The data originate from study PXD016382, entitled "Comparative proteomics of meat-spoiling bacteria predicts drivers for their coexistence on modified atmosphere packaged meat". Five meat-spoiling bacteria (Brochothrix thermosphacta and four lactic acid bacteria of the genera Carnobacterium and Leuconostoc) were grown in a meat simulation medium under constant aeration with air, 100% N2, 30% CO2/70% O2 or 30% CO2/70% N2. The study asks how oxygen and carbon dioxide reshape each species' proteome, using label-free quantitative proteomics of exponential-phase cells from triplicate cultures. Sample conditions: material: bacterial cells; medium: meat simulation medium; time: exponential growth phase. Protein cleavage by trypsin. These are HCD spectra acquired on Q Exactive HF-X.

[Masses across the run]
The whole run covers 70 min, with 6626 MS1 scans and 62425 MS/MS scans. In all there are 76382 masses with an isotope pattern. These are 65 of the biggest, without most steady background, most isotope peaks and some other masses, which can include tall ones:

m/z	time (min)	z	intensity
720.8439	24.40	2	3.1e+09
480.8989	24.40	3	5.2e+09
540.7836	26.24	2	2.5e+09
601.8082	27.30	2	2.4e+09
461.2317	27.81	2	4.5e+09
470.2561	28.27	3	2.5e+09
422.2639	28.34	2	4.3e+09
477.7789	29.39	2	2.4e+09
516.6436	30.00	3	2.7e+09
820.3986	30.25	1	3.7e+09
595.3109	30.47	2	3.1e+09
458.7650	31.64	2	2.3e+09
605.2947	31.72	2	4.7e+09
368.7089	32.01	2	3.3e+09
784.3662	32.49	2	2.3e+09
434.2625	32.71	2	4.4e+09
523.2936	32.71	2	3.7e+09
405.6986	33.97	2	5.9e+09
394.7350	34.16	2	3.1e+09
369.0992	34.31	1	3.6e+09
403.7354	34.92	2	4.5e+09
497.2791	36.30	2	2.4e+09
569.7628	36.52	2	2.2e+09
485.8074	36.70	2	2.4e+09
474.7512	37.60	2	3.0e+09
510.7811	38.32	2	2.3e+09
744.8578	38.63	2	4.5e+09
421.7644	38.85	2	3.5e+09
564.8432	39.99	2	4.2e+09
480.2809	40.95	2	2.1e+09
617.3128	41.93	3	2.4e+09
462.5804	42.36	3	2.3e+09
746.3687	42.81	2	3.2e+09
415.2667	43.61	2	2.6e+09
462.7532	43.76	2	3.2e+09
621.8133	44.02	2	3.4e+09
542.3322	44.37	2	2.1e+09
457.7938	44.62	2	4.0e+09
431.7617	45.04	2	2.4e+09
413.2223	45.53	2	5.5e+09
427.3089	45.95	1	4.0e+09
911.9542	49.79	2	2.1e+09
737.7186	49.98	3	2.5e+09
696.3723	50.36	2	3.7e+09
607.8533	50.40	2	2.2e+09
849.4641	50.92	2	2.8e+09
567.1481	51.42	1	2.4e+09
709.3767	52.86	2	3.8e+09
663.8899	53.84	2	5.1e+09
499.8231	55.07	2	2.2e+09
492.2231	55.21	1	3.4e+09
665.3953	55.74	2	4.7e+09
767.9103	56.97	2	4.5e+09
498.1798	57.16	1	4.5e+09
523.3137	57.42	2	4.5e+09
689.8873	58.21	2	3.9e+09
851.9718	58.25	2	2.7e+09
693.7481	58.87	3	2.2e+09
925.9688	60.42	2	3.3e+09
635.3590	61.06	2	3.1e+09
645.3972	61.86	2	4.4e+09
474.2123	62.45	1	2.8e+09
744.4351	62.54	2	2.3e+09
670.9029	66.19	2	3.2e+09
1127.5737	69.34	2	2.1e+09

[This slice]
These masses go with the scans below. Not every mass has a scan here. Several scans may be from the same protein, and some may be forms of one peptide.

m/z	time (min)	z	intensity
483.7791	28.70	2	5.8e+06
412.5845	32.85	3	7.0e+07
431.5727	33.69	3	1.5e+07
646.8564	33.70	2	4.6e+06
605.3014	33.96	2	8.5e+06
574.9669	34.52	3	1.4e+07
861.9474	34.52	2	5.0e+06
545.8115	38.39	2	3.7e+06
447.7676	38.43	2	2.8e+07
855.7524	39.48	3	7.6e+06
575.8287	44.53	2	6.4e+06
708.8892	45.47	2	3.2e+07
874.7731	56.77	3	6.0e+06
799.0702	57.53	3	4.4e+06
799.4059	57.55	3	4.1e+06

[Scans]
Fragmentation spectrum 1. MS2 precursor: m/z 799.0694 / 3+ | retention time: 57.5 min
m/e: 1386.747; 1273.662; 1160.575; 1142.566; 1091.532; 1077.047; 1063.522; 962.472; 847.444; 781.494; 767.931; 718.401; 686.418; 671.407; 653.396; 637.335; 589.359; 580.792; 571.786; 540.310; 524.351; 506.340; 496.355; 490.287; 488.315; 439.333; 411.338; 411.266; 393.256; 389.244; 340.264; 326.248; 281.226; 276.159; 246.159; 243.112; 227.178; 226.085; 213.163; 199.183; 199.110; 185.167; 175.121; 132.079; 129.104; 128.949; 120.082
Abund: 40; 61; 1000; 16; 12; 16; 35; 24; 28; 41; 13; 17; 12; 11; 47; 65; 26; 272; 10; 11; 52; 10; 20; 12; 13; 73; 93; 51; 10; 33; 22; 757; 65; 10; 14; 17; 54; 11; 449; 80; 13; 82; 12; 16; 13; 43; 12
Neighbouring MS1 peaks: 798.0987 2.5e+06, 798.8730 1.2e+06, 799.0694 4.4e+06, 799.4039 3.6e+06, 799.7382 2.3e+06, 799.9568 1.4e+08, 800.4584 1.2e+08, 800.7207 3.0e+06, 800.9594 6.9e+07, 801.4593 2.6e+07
Candidates, best first:
- NQSTQEFIDKISESAAEIGAEK 0.60
Peaks accounted for:
- b2, 243.112
- y20++, 1077.047
- imm F, 120.082
- y11, 1091.532
- b2-NH3, 226.085
- y2, 276.159

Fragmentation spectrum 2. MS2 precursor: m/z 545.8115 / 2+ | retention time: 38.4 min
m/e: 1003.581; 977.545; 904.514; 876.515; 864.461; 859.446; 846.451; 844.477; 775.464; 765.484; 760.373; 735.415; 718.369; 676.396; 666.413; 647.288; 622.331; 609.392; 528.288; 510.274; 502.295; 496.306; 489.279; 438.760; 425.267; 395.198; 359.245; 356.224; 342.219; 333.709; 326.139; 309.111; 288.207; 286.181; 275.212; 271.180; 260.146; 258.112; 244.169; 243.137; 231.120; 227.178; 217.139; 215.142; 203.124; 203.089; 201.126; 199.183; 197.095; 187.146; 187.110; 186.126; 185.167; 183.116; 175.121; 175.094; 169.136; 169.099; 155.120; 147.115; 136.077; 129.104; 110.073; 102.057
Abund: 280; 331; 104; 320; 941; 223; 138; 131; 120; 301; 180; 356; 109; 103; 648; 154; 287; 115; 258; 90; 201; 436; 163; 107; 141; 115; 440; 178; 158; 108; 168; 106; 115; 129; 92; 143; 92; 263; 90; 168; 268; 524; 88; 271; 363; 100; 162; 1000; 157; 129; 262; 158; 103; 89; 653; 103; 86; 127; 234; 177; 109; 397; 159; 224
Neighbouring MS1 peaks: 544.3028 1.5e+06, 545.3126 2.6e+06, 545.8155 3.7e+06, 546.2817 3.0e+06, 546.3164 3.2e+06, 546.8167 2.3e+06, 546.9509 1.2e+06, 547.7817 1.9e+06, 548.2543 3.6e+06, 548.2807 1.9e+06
Candidates, best first:
- N[-17.0265]VEVGIAHIR 0.75
Peaks accounted for:
- y1, 175.121
- y6, 666.413
- y4, 496.306
- y8-H2O, 876.515
- y7, 765.484
- imm E, 102.057
- b3, 326.139
- imm H, 110.073
- b2, 197.095
- y2-NH3, 271.180
- y3, 425.267
- a2, 169.099
- y5, 609.392
- y2, 288.207
- y6++, 333.709
- y8-H2O++, 438.760
- b3-NH3, 309.111

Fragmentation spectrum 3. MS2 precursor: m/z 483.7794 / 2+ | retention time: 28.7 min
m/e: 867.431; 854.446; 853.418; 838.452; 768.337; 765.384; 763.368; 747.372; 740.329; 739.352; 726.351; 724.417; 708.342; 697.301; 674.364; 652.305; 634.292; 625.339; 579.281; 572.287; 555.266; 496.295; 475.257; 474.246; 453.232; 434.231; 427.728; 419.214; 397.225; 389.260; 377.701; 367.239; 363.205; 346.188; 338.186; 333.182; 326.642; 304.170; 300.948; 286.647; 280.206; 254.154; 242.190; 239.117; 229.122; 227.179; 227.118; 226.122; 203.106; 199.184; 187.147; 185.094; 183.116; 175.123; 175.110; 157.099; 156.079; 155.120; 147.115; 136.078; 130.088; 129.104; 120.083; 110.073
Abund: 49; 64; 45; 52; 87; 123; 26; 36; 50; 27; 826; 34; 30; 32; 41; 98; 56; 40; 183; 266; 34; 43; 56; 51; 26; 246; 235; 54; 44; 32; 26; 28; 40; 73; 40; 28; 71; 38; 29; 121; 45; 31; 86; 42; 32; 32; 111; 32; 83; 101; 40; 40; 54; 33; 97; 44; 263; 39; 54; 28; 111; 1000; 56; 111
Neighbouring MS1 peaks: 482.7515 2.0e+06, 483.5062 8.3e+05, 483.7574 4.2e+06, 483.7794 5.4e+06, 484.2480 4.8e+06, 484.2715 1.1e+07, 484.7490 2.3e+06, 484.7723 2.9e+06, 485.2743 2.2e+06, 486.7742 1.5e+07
Candidates, best first:
- KNVEVGIAH 0.90
Peaks accounted for:
- y1, 156.079
- y2, 227.118
- imm H, 110.073
- y8, 838.452
- y4, 397.225
- y5, 496.295
- y6, 625.339
- y6-H2O++, 304.170
- b2-NH3, 226.122

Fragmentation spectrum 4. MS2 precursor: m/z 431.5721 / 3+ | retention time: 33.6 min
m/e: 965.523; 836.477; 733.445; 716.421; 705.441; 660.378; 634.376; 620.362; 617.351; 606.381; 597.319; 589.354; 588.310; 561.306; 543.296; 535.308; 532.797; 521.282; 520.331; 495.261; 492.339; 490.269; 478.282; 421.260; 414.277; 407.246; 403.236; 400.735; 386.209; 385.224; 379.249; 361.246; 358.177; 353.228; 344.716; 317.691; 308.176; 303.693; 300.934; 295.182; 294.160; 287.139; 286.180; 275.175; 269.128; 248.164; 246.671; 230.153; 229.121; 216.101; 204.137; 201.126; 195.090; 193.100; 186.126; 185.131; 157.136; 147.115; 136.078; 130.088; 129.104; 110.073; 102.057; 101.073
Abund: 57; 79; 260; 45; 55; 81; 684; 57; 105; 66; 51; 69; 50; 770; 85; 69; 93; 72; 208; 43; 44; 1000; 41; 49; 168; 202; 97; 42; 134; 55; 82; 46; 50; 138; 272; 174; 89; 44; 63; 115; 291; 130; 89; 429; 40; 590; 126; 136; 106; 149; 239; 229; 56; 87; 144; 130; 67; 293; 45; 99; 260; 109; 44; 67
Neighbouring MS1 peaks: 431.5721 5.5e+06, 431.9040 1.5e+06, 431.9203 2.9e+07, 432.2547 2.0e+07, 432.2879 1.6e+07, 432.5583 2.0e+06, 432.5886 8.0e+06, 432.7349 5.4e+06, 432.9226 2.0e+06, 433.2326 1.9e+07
Candidates, best first:
- VEVETTRPFSK 0.98
Peaks accounted for:
- y5, 634.376
- y1, 147.115
- y1-H2O, 129.104
- a2, 201.126
- y5++, 317.691
- b2, 229.121
- y5-NH3, 617.351
- y1-NH3, 130.088
- y9++, 532.797
- y7, 836.477
- b9-H2O++, 521.282
- y8, 965.523
- y10++, 597.319
- y10-H2O++, 588.310
- imm E, 102.057
Likely interfering peptide: VGHIINVASQAGK [z=3] - y2 204.137, y3 275.175, b3 294.160, y4 403.236, b4 407.246, y5 490.269, b5 520.331, y6 561.306, y7 660.378, b7 733.445

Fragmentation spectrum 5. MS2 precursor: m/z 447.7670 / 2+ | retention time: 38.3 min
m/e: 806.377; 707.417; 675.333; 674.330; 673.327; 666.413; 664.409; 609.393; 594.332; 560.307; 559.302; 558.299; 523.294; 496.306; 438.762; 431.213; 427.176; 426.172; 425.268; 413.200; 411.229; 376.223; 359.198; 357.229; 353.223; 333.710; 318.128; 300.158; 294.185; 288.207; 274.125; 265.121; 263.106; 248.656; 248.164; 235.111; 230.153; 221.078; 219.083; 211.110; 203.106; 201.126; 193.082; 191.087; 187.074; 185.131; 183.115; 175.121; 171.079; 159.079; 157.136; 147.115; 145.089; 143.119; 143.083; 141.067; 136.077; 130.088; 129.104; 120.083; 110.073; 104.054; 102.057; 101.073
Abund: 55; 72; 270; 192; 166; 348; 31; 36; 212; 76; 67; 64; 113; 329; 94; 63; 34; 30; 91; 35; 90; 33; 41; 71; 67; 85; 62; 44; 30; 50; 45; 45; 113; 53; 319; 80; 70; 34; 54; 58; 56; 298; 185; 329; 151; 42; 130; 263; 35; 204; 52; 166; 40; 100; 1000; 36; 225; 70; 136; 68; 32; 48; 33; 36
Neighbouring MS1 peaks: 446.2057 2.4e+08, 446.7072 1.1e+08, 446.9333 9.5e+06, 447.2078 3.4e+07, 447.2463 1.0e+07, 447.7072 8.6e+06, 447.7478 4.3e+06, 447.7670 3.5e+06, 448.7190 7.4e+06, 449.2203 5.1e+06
Candidates, best first:
- EVGIAHIR 0.99
Peaks accounted for:
- y6, 666.413
- y4, 496.306
- a2, 201.126
- y1, 175.121
- parent-H2O++, 438.762
- y3, 425.268
- y6++, 333.710
- b2-H2O, 211.110
- y4++, 248.656
- y2, 288.207
- y5, 609.393
- a1, 102.057
- imm H, 110.073

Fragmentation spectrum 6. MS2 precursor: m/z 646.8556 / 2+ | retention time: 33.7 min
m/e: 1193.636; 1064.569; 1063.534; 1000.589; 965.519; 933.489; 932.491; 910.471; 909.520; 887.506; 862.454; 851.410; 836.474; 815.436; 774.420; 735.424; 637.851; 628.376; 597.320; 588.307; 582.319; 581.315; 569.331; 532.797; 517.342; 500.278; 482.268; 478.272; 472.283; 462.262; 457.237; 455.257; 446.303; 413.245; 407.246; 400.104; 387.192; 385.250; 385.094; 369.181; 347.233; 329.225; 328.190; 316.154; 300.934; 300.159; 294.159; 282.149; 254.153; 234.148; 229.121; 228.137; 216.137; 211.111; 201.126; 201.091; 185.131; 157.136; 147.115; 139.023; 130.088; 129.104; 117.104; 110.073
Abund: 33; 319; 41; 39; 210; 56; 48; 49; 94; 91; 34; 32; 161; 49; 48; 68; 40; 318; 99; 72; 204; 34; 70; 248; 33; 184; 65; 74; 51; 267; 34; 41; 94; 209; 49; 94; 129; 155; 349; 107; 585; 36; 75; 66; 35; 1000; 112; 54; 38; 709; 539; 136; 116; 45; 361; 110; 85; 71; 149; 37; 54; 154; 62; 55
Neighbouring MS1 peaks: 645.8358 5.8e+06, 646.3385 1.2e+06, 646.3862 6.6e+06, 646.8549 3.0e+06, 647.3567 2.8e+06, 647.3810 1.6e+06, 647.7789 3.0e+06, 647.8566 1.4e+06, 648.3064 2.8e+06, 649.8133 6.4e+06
Same neutral mass as scan 4, at another charge and at about the same time. The peaks in common include scan 4's b2, y1, y7, y8, y9++ and y10++.
Candidates, best first:
- VEVETTRPFSK 0.99
Peaks accounted for:
- y2, 234.148
- b2, 229.121
- a2, 201.126
- y9++, 532.797
- y8, 965.519
- y7, 836.474
- y1-H2O, 129.104
- y1, 147.115
- y2-H2O, 216.137
- y10++, 597.320
- b3, 328.190
- y4, 478.272
- y6, 735.424
- y1-NH3, 130.088
- b7, 815.436
- b2-H2O, 211.111
- parent-H2O++, 637.851
- b4, 457.237
- y10, 1193.636
Likely interfering peptide: VGHIINVASQAGK [z=2] - b3 294.159, b4 407.246, y8 774.420, y9 887.506, y10 1000.589

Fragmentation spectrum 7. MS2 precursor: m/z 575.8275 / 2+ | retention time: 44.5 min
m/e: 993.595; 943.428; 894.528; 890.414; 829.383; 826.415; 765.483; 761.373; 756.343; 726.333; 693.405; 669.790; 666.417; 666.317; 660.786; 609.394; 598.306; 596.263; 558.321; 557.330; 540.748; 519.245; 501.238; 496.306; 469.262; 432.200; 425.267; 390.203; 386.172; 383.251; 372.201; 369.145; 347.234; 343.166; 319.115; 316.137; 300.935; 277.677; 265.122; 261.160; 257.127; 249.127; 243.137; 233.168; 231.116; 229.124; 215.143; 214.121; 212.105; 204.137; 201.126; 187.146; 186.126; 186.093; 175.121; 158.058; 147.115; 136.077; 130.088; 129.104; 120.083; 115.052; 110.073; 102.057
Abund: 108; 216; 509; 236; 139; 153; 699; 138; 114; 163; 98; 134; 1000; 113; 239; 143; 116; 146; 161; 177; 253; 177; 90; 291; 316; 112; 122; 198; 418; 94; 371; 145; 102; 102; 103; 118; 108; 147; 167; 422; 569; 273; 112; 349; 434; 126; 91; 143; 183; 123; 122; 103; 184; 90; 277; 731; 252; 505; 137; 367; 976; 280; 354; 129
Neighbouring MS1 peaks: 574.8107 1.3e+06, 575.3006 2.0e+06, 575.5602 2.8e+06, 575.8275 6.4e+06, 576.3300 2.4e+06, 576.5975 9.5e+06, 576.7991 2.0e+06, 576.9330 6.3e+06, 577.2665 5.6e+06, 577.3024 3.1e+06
Relative to scan 5, this peptide measures about 256.12 Da heavier. The peaks in common include scan 5's y1, y3, y4, y5 and y6.
Candidates, best first:
- [+43.0058]-NVEVGIAHIR 0.85
Peaks accounted for:
- y6, 666.417
- b1, 158.058
- y7, 765.483
- b2, 257.127
- y8, 894.528
- b3, 386.172
- imm H, 110.073
- y4, 496.306
- y1, 175.121
- b3-NH3, 369.145
- y5, 609.394
- imm E, 102.057
- y3, 425.267
- y9, 993.595

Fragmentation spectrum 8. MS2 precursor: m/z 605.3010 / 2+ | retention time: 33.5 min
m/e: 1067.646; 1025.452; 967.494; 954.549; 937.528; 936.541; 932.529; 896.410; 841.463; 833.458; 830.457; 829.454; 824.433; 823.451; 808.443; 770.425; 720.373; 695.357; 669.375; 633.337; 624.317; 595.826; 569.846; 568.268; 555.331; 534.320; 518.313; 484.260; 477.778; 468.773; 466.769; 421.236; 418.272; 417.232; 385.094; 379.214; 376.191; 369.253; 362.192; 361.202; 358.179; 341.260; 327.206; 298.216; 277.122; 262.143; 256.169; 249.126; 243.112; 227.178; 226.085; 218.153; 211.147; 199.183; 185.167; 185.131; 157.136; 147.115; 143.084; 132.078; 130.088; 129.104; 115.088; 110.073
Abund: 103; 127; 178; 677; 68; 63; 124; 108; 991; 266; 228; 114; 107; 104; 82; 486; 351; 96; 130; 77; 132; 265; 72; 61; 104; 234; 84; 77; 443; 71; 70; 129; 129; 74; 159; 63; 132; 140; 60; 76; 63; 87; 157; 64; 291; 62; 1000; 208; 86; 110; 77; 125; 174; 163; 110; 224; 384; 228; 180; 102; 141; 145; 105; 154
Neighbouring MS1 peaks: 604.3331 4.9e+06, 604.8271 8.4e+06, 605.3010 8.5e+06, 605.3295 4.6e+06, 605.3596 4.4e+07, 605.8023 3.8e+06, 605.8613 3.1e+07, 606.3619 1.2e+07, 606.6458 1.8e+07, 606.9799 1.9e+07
Candidates, best first:
- NQSTQEFIDK 0.90
Peaks accounted for:
- y1, 147.115
- y1-NH3, 130.088
- b2, 243.112
- b2-NH3, 226.085
- y5-H2O, 633.337
- y2, 262.143

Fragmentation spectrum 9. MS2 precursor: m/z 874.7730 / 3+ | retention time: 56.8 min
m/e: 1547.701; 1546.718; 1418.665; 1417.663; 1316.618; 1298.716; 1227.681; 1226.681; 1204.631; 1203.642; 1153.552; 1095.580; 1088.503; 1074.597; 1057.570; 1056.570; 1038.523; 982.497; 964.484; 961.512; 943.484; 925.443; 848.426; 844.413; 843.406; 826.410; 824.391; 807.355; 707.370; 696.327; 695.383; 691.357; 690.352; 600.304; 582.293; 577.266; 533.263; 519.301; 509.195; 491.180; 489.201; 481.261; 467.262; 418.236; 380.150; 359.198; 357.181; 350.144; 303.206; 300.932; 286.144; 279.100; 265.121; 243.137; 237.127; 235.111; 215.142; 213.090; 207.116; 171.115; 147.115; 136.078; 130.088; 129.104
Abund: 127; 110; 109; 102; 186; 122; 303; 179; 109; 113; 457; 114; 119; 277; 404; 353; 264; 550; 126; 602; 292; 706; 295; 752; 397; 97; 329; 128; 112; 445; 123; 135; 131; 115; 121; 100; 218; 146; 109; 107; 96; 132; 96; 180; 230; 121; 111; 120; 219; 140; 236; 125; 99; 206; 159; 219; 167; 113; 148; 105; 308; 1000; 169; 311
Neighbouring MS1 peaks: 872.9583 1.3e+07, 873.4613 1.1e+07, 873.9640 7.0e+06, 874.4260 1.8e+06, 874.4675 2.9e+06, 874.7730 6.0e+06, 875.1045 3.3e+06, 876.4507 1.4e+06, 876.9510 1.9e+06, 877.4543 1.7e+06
Candidates, best first:
- YAEKLDQLIETYDLTQYDDGVK via the M+2 peak 0.99
Peaks accounted for:
- imm Y, 136.078
- y8, 925.443
- b8, 961.512
- y10, 1153.552
- y6, 696.327
- b9-NH3, 1057.570
- y7, 824.391
- y1-H2O, 129.104
- y1, 147.115
- b7, 848.426
- b9, 1074.597
- y9, 1038.523
- int. TYD, 380.150
- y3, 303.206
- b2, 235.111
- y5, 533.263
- int. IE, 243.137
- y11, 1316.618
- y4, 418.236
- y1-NH3, 130.088
- int. LT, 215.142
- int. TY-CO, 237.127
- a2, 207.116
- b8++, 481.261
- y7-NH3, 807.355
- int. YD, 279.100
- b10, 1203.642
- int. LDQ, 357.181
- y13, 1546.718
- int. ETYD, 509.195
- y12 13C, 1418.665
- y12, 1417.663
- int. TY, 265.121

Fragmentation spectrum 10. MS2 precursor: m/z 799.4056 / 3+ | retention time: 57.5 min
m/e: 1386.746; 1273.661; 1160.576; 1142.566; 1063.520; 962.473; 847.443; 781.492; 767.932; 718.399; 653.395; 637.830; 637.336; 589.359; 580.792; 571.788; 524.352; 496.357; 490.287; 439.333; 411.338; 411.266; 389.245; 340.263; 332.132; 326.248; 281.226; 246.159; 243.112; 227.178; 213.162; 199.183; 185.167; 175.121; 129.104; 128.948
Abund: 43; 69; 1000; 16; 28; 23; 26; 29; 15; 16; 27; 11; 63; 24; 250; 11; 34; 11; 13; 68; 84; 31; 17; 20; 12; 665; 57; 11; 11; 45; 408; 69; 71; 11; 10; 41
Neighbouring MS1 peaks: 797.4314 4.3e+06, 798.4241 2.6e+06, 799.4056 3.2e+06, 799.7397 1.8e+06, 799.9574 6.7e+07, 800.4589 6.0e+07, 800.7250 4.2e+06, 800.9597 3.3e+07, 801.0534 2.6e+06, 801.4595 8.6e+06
Candidates, best first: unidentified

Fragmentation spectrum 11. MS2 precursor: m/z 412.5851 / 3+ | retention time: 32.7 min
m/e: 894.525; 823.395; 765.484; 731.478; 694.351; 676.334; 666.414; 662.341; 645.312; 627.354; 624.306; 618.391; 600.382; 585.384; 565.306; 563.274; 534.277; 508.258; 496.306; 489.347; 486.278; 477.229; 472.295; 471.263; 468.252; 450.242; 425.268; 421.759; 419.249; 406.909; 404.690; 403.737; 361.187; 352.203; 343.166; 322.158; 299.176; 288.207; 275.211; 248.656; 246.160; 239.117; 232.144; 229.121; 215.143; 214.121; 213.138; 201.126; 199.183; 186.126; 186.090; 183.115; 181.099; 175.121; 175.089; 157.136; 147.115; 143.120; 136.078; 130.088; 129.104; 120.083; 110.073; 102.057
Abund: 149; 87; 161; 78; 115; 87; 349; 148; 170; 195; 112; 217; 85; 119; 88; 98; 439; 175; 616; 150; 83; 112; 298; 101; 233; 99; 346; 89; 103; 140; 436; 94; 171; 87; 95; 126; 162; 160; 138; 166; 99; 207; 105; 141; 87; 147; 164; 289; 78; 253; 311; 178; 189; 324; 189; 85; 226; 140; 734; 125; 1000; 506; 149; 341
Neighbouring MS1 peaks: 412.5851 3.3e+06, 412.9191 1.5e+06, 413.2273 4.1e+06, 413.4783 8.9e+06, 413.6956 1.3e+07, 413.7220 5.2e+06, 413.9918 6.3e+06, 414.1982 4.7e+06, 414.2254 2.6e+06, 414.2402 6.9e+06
Against scan 3, the neutral mass is about 269.19 Da heavier. Moved by the same mass: scan 3's y1 to 425.268 (y3 here), y2 to 496.306 (y4 here), y4 to 666.414 (y6 here), y5 to 765.484 (y7 here), y6 to 894.525 (y8 here).
Candidates, best first:
- KNVEVGIAHIR 0.99
Peaks accounted for:
- y4, 496.306
- y6, 666.414
- y3, 425.268
- imm E, 102.057
- y1, 175.121
- b6, 627.354
- y4++, 248.656
- y3++, 213.138
- y7, 765.484
- y2, 288.207
- imm H, 110.073
- y8, 894.525
- parent-NH3+++, 406.909
- b4, 471.263
- int. NVE, 343.166

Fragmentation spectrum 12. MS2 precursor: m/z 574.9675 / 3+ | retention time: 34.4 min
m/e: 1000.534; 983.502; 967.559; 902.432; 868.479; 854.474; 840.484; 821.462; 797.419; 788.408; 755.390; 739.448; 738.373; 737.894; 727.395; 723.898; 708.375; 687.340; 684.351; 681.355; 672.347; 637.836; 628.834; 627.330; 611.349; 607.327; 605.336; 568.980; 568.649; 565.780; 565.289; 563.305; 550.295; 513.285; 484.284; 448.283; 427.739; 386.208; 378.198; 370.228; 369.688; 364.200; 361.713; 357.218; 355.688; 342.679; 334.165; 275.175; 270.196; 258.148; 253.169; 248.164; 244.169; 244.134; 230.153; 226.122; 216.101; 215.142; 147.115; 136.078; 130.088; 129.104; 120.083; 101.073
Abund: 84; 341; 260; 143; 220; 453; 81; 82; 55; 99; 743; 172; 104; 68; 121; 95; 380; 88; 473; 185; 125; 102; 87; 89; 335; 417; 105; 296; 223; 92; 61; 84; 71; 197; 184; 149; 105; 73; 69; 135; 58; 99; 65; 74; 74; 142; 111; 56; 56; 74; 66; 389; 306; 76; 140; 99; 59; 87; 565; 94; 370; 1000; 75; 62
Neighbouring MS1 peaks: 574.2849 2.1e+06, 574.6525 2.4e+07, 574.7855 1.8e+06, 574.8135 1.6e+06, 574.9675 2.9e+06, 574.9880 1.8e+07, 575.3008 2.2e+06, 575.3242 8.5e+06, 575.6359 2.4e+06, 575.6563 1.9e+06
Candidates, best first:
- KVEDTNTNLTGFQQK 0.99
Peaks accounted for:
- y1-H2O, 129.104
- y1, 147.115
- y5, 607.327
- y6, 708.375
- y1-NH3, 130.088
- b8, 902.432
- b6, 687.340
- y7, 821.462
- imm F, 120.083
- b3, 357.218
- y2-NH3, 258.148
- y3-NH3, 386.208
- imm Q, 101.073
- y2, 275.175
Likely interfering peptide: IRQDNGALDKYSITK [z=3] - y2 248.164, b2 270.196, y4 448.283, b4 513.285, y5 611.349, b5 627.330, b6 684.351, y6 739.448, b7 755.390, y7 854.474, b8 868.479, y8 967.559, b9 983.502

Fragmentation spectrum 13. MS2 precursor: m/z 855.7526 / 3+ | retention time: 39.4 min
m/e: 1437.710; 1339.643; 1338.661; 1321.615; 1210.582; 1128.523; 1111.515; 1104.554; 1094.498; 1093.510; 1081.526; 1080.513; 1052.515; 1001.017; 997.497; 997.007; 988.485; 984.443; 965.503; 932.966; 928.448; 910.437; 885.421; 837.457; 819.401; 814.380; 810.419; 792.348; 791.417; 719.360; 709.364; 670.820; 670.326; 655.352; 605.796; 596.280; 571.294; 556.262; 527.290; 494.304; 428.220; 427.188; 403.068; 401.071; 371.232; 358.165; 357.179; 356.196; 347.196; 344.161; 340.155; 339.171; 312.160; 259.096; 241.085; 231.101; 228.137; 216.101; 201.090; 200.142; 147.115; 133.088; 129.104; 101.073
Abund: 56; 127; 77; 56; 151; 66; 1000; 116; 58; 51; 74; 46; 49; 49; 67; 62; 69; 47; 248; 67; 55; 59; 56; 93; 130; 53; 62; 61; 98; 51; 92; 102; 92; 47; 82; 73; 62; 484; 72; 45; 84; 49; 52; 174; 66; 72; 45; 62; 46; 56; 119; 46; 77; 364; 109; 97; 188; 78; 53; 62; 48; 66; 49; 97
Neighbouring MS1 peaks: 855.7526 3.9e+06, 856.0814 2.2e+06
Candidates, best first:
- EEVSQQNIAEVQVPEANHSEAEK 0.99
Peaks accounted for:
- y10, 1111.515
- y10++, 556.262
- b2, 259.096
- int. NI, 228.137
- y11, 1210.582
- y15++, 819.401
- b3-H2O, 340.155
- b2-H2O, 241.085
- imm Q, 101.073
- a2, 231.101
- int. NIAE, 428.220
- y11++, 605.796
- int. SQ, 216.101
- b3, 358.165
- y18-NH3++, 988.485
- y17++, 932.966
- b10, 1128.523
- int. NI-CO, 200.142
- int. QNI, 356.196
- b8-H2O, 910.437
- y8, 885.421
- y12-NH3, 1321.615
- y13, 1437.710
- int. SQQ, 344.161
- b8, 928.448
- y7, 814.380
- int. AE, 201.090
- y10-H2O, 1093.510
- y13++, 719.360
- y1-H2O, 129.104
- y19-NH3++, 1052.515
- b4-H2O, 427.188
- y1, 147.115
- int. EVQ-H2O, 339.171
- y3, 347.196
- int. EVQ, 357.179

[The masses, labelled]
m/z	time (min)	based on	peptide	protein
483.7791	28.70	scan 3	KNVEVGIAH	rpsK
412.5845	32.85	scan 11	KNVEVGIAHIR	rpsK
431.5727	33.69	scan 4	VEVETTRPFSK	Peptidoglycan hydrolase (A0AAW9K3L9)
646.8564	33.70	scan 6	VEVETTRPFSK	Peptidoglycan hydrolase (A0AAW9K3L9)
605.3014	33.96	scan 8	NQSTQEFIDK	Peptidoglycan hydrolase (A0AAW9K3L9)
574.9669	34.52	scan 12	KVEDTNTNLTGFQQK	Peptidoglycan hydrolase (A0AAW9K3L9)
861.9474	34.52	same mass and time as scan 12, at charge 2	KVEDTNTNLTGFQQK	Peptidoglycan hydrolase (A0AAW9K3L9)
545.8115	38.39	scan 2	N[-17.0265]VEVGIAHIR (uncertain)	rpsK, if the peptide is right
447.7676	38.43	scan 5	EVGIAHIR	rpsK
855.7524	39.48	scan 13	EEVSQQNIAEVQVPEANHSEAEK	Peptidoglycan hydrolase (A0AAW9K3L9)
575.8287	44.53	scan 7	[+43.0058]-NVEVGIAHIR	rpsK
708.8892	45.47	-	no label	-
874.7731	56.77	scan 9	YAEKLDQLIETYDLTQYDDGVK via the M+2 peak	Peptidoglycan hydrolase (A0AAW9K3L9)
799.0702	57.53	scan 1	NQSTQEFIDKISESAAEIGAEK (uncertain)	Peptidoglycan hydrolase (A0AAW9K3L9), if the peptide is right
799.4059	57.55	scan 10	no label	-

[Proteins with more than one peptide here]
- Scans 3, 5, 7 and 11: 4 peptides of Small ribosomal subunit protein uS11 (rpsK, A0AAW9K0P6). These scans cover residues 14-24 of its 129 residues. Scan 2 may belong here too.
- Scans 4, 6, 8, 9, 12 and 13: 5 peptides of Peptidoglycan hydrolase (RAK27_04775, A0AAW9K3L9). These scans cover residues 138-171, 177-186, 316-337 and 416-430 of its 497 residues. Scan 1 may belong here too.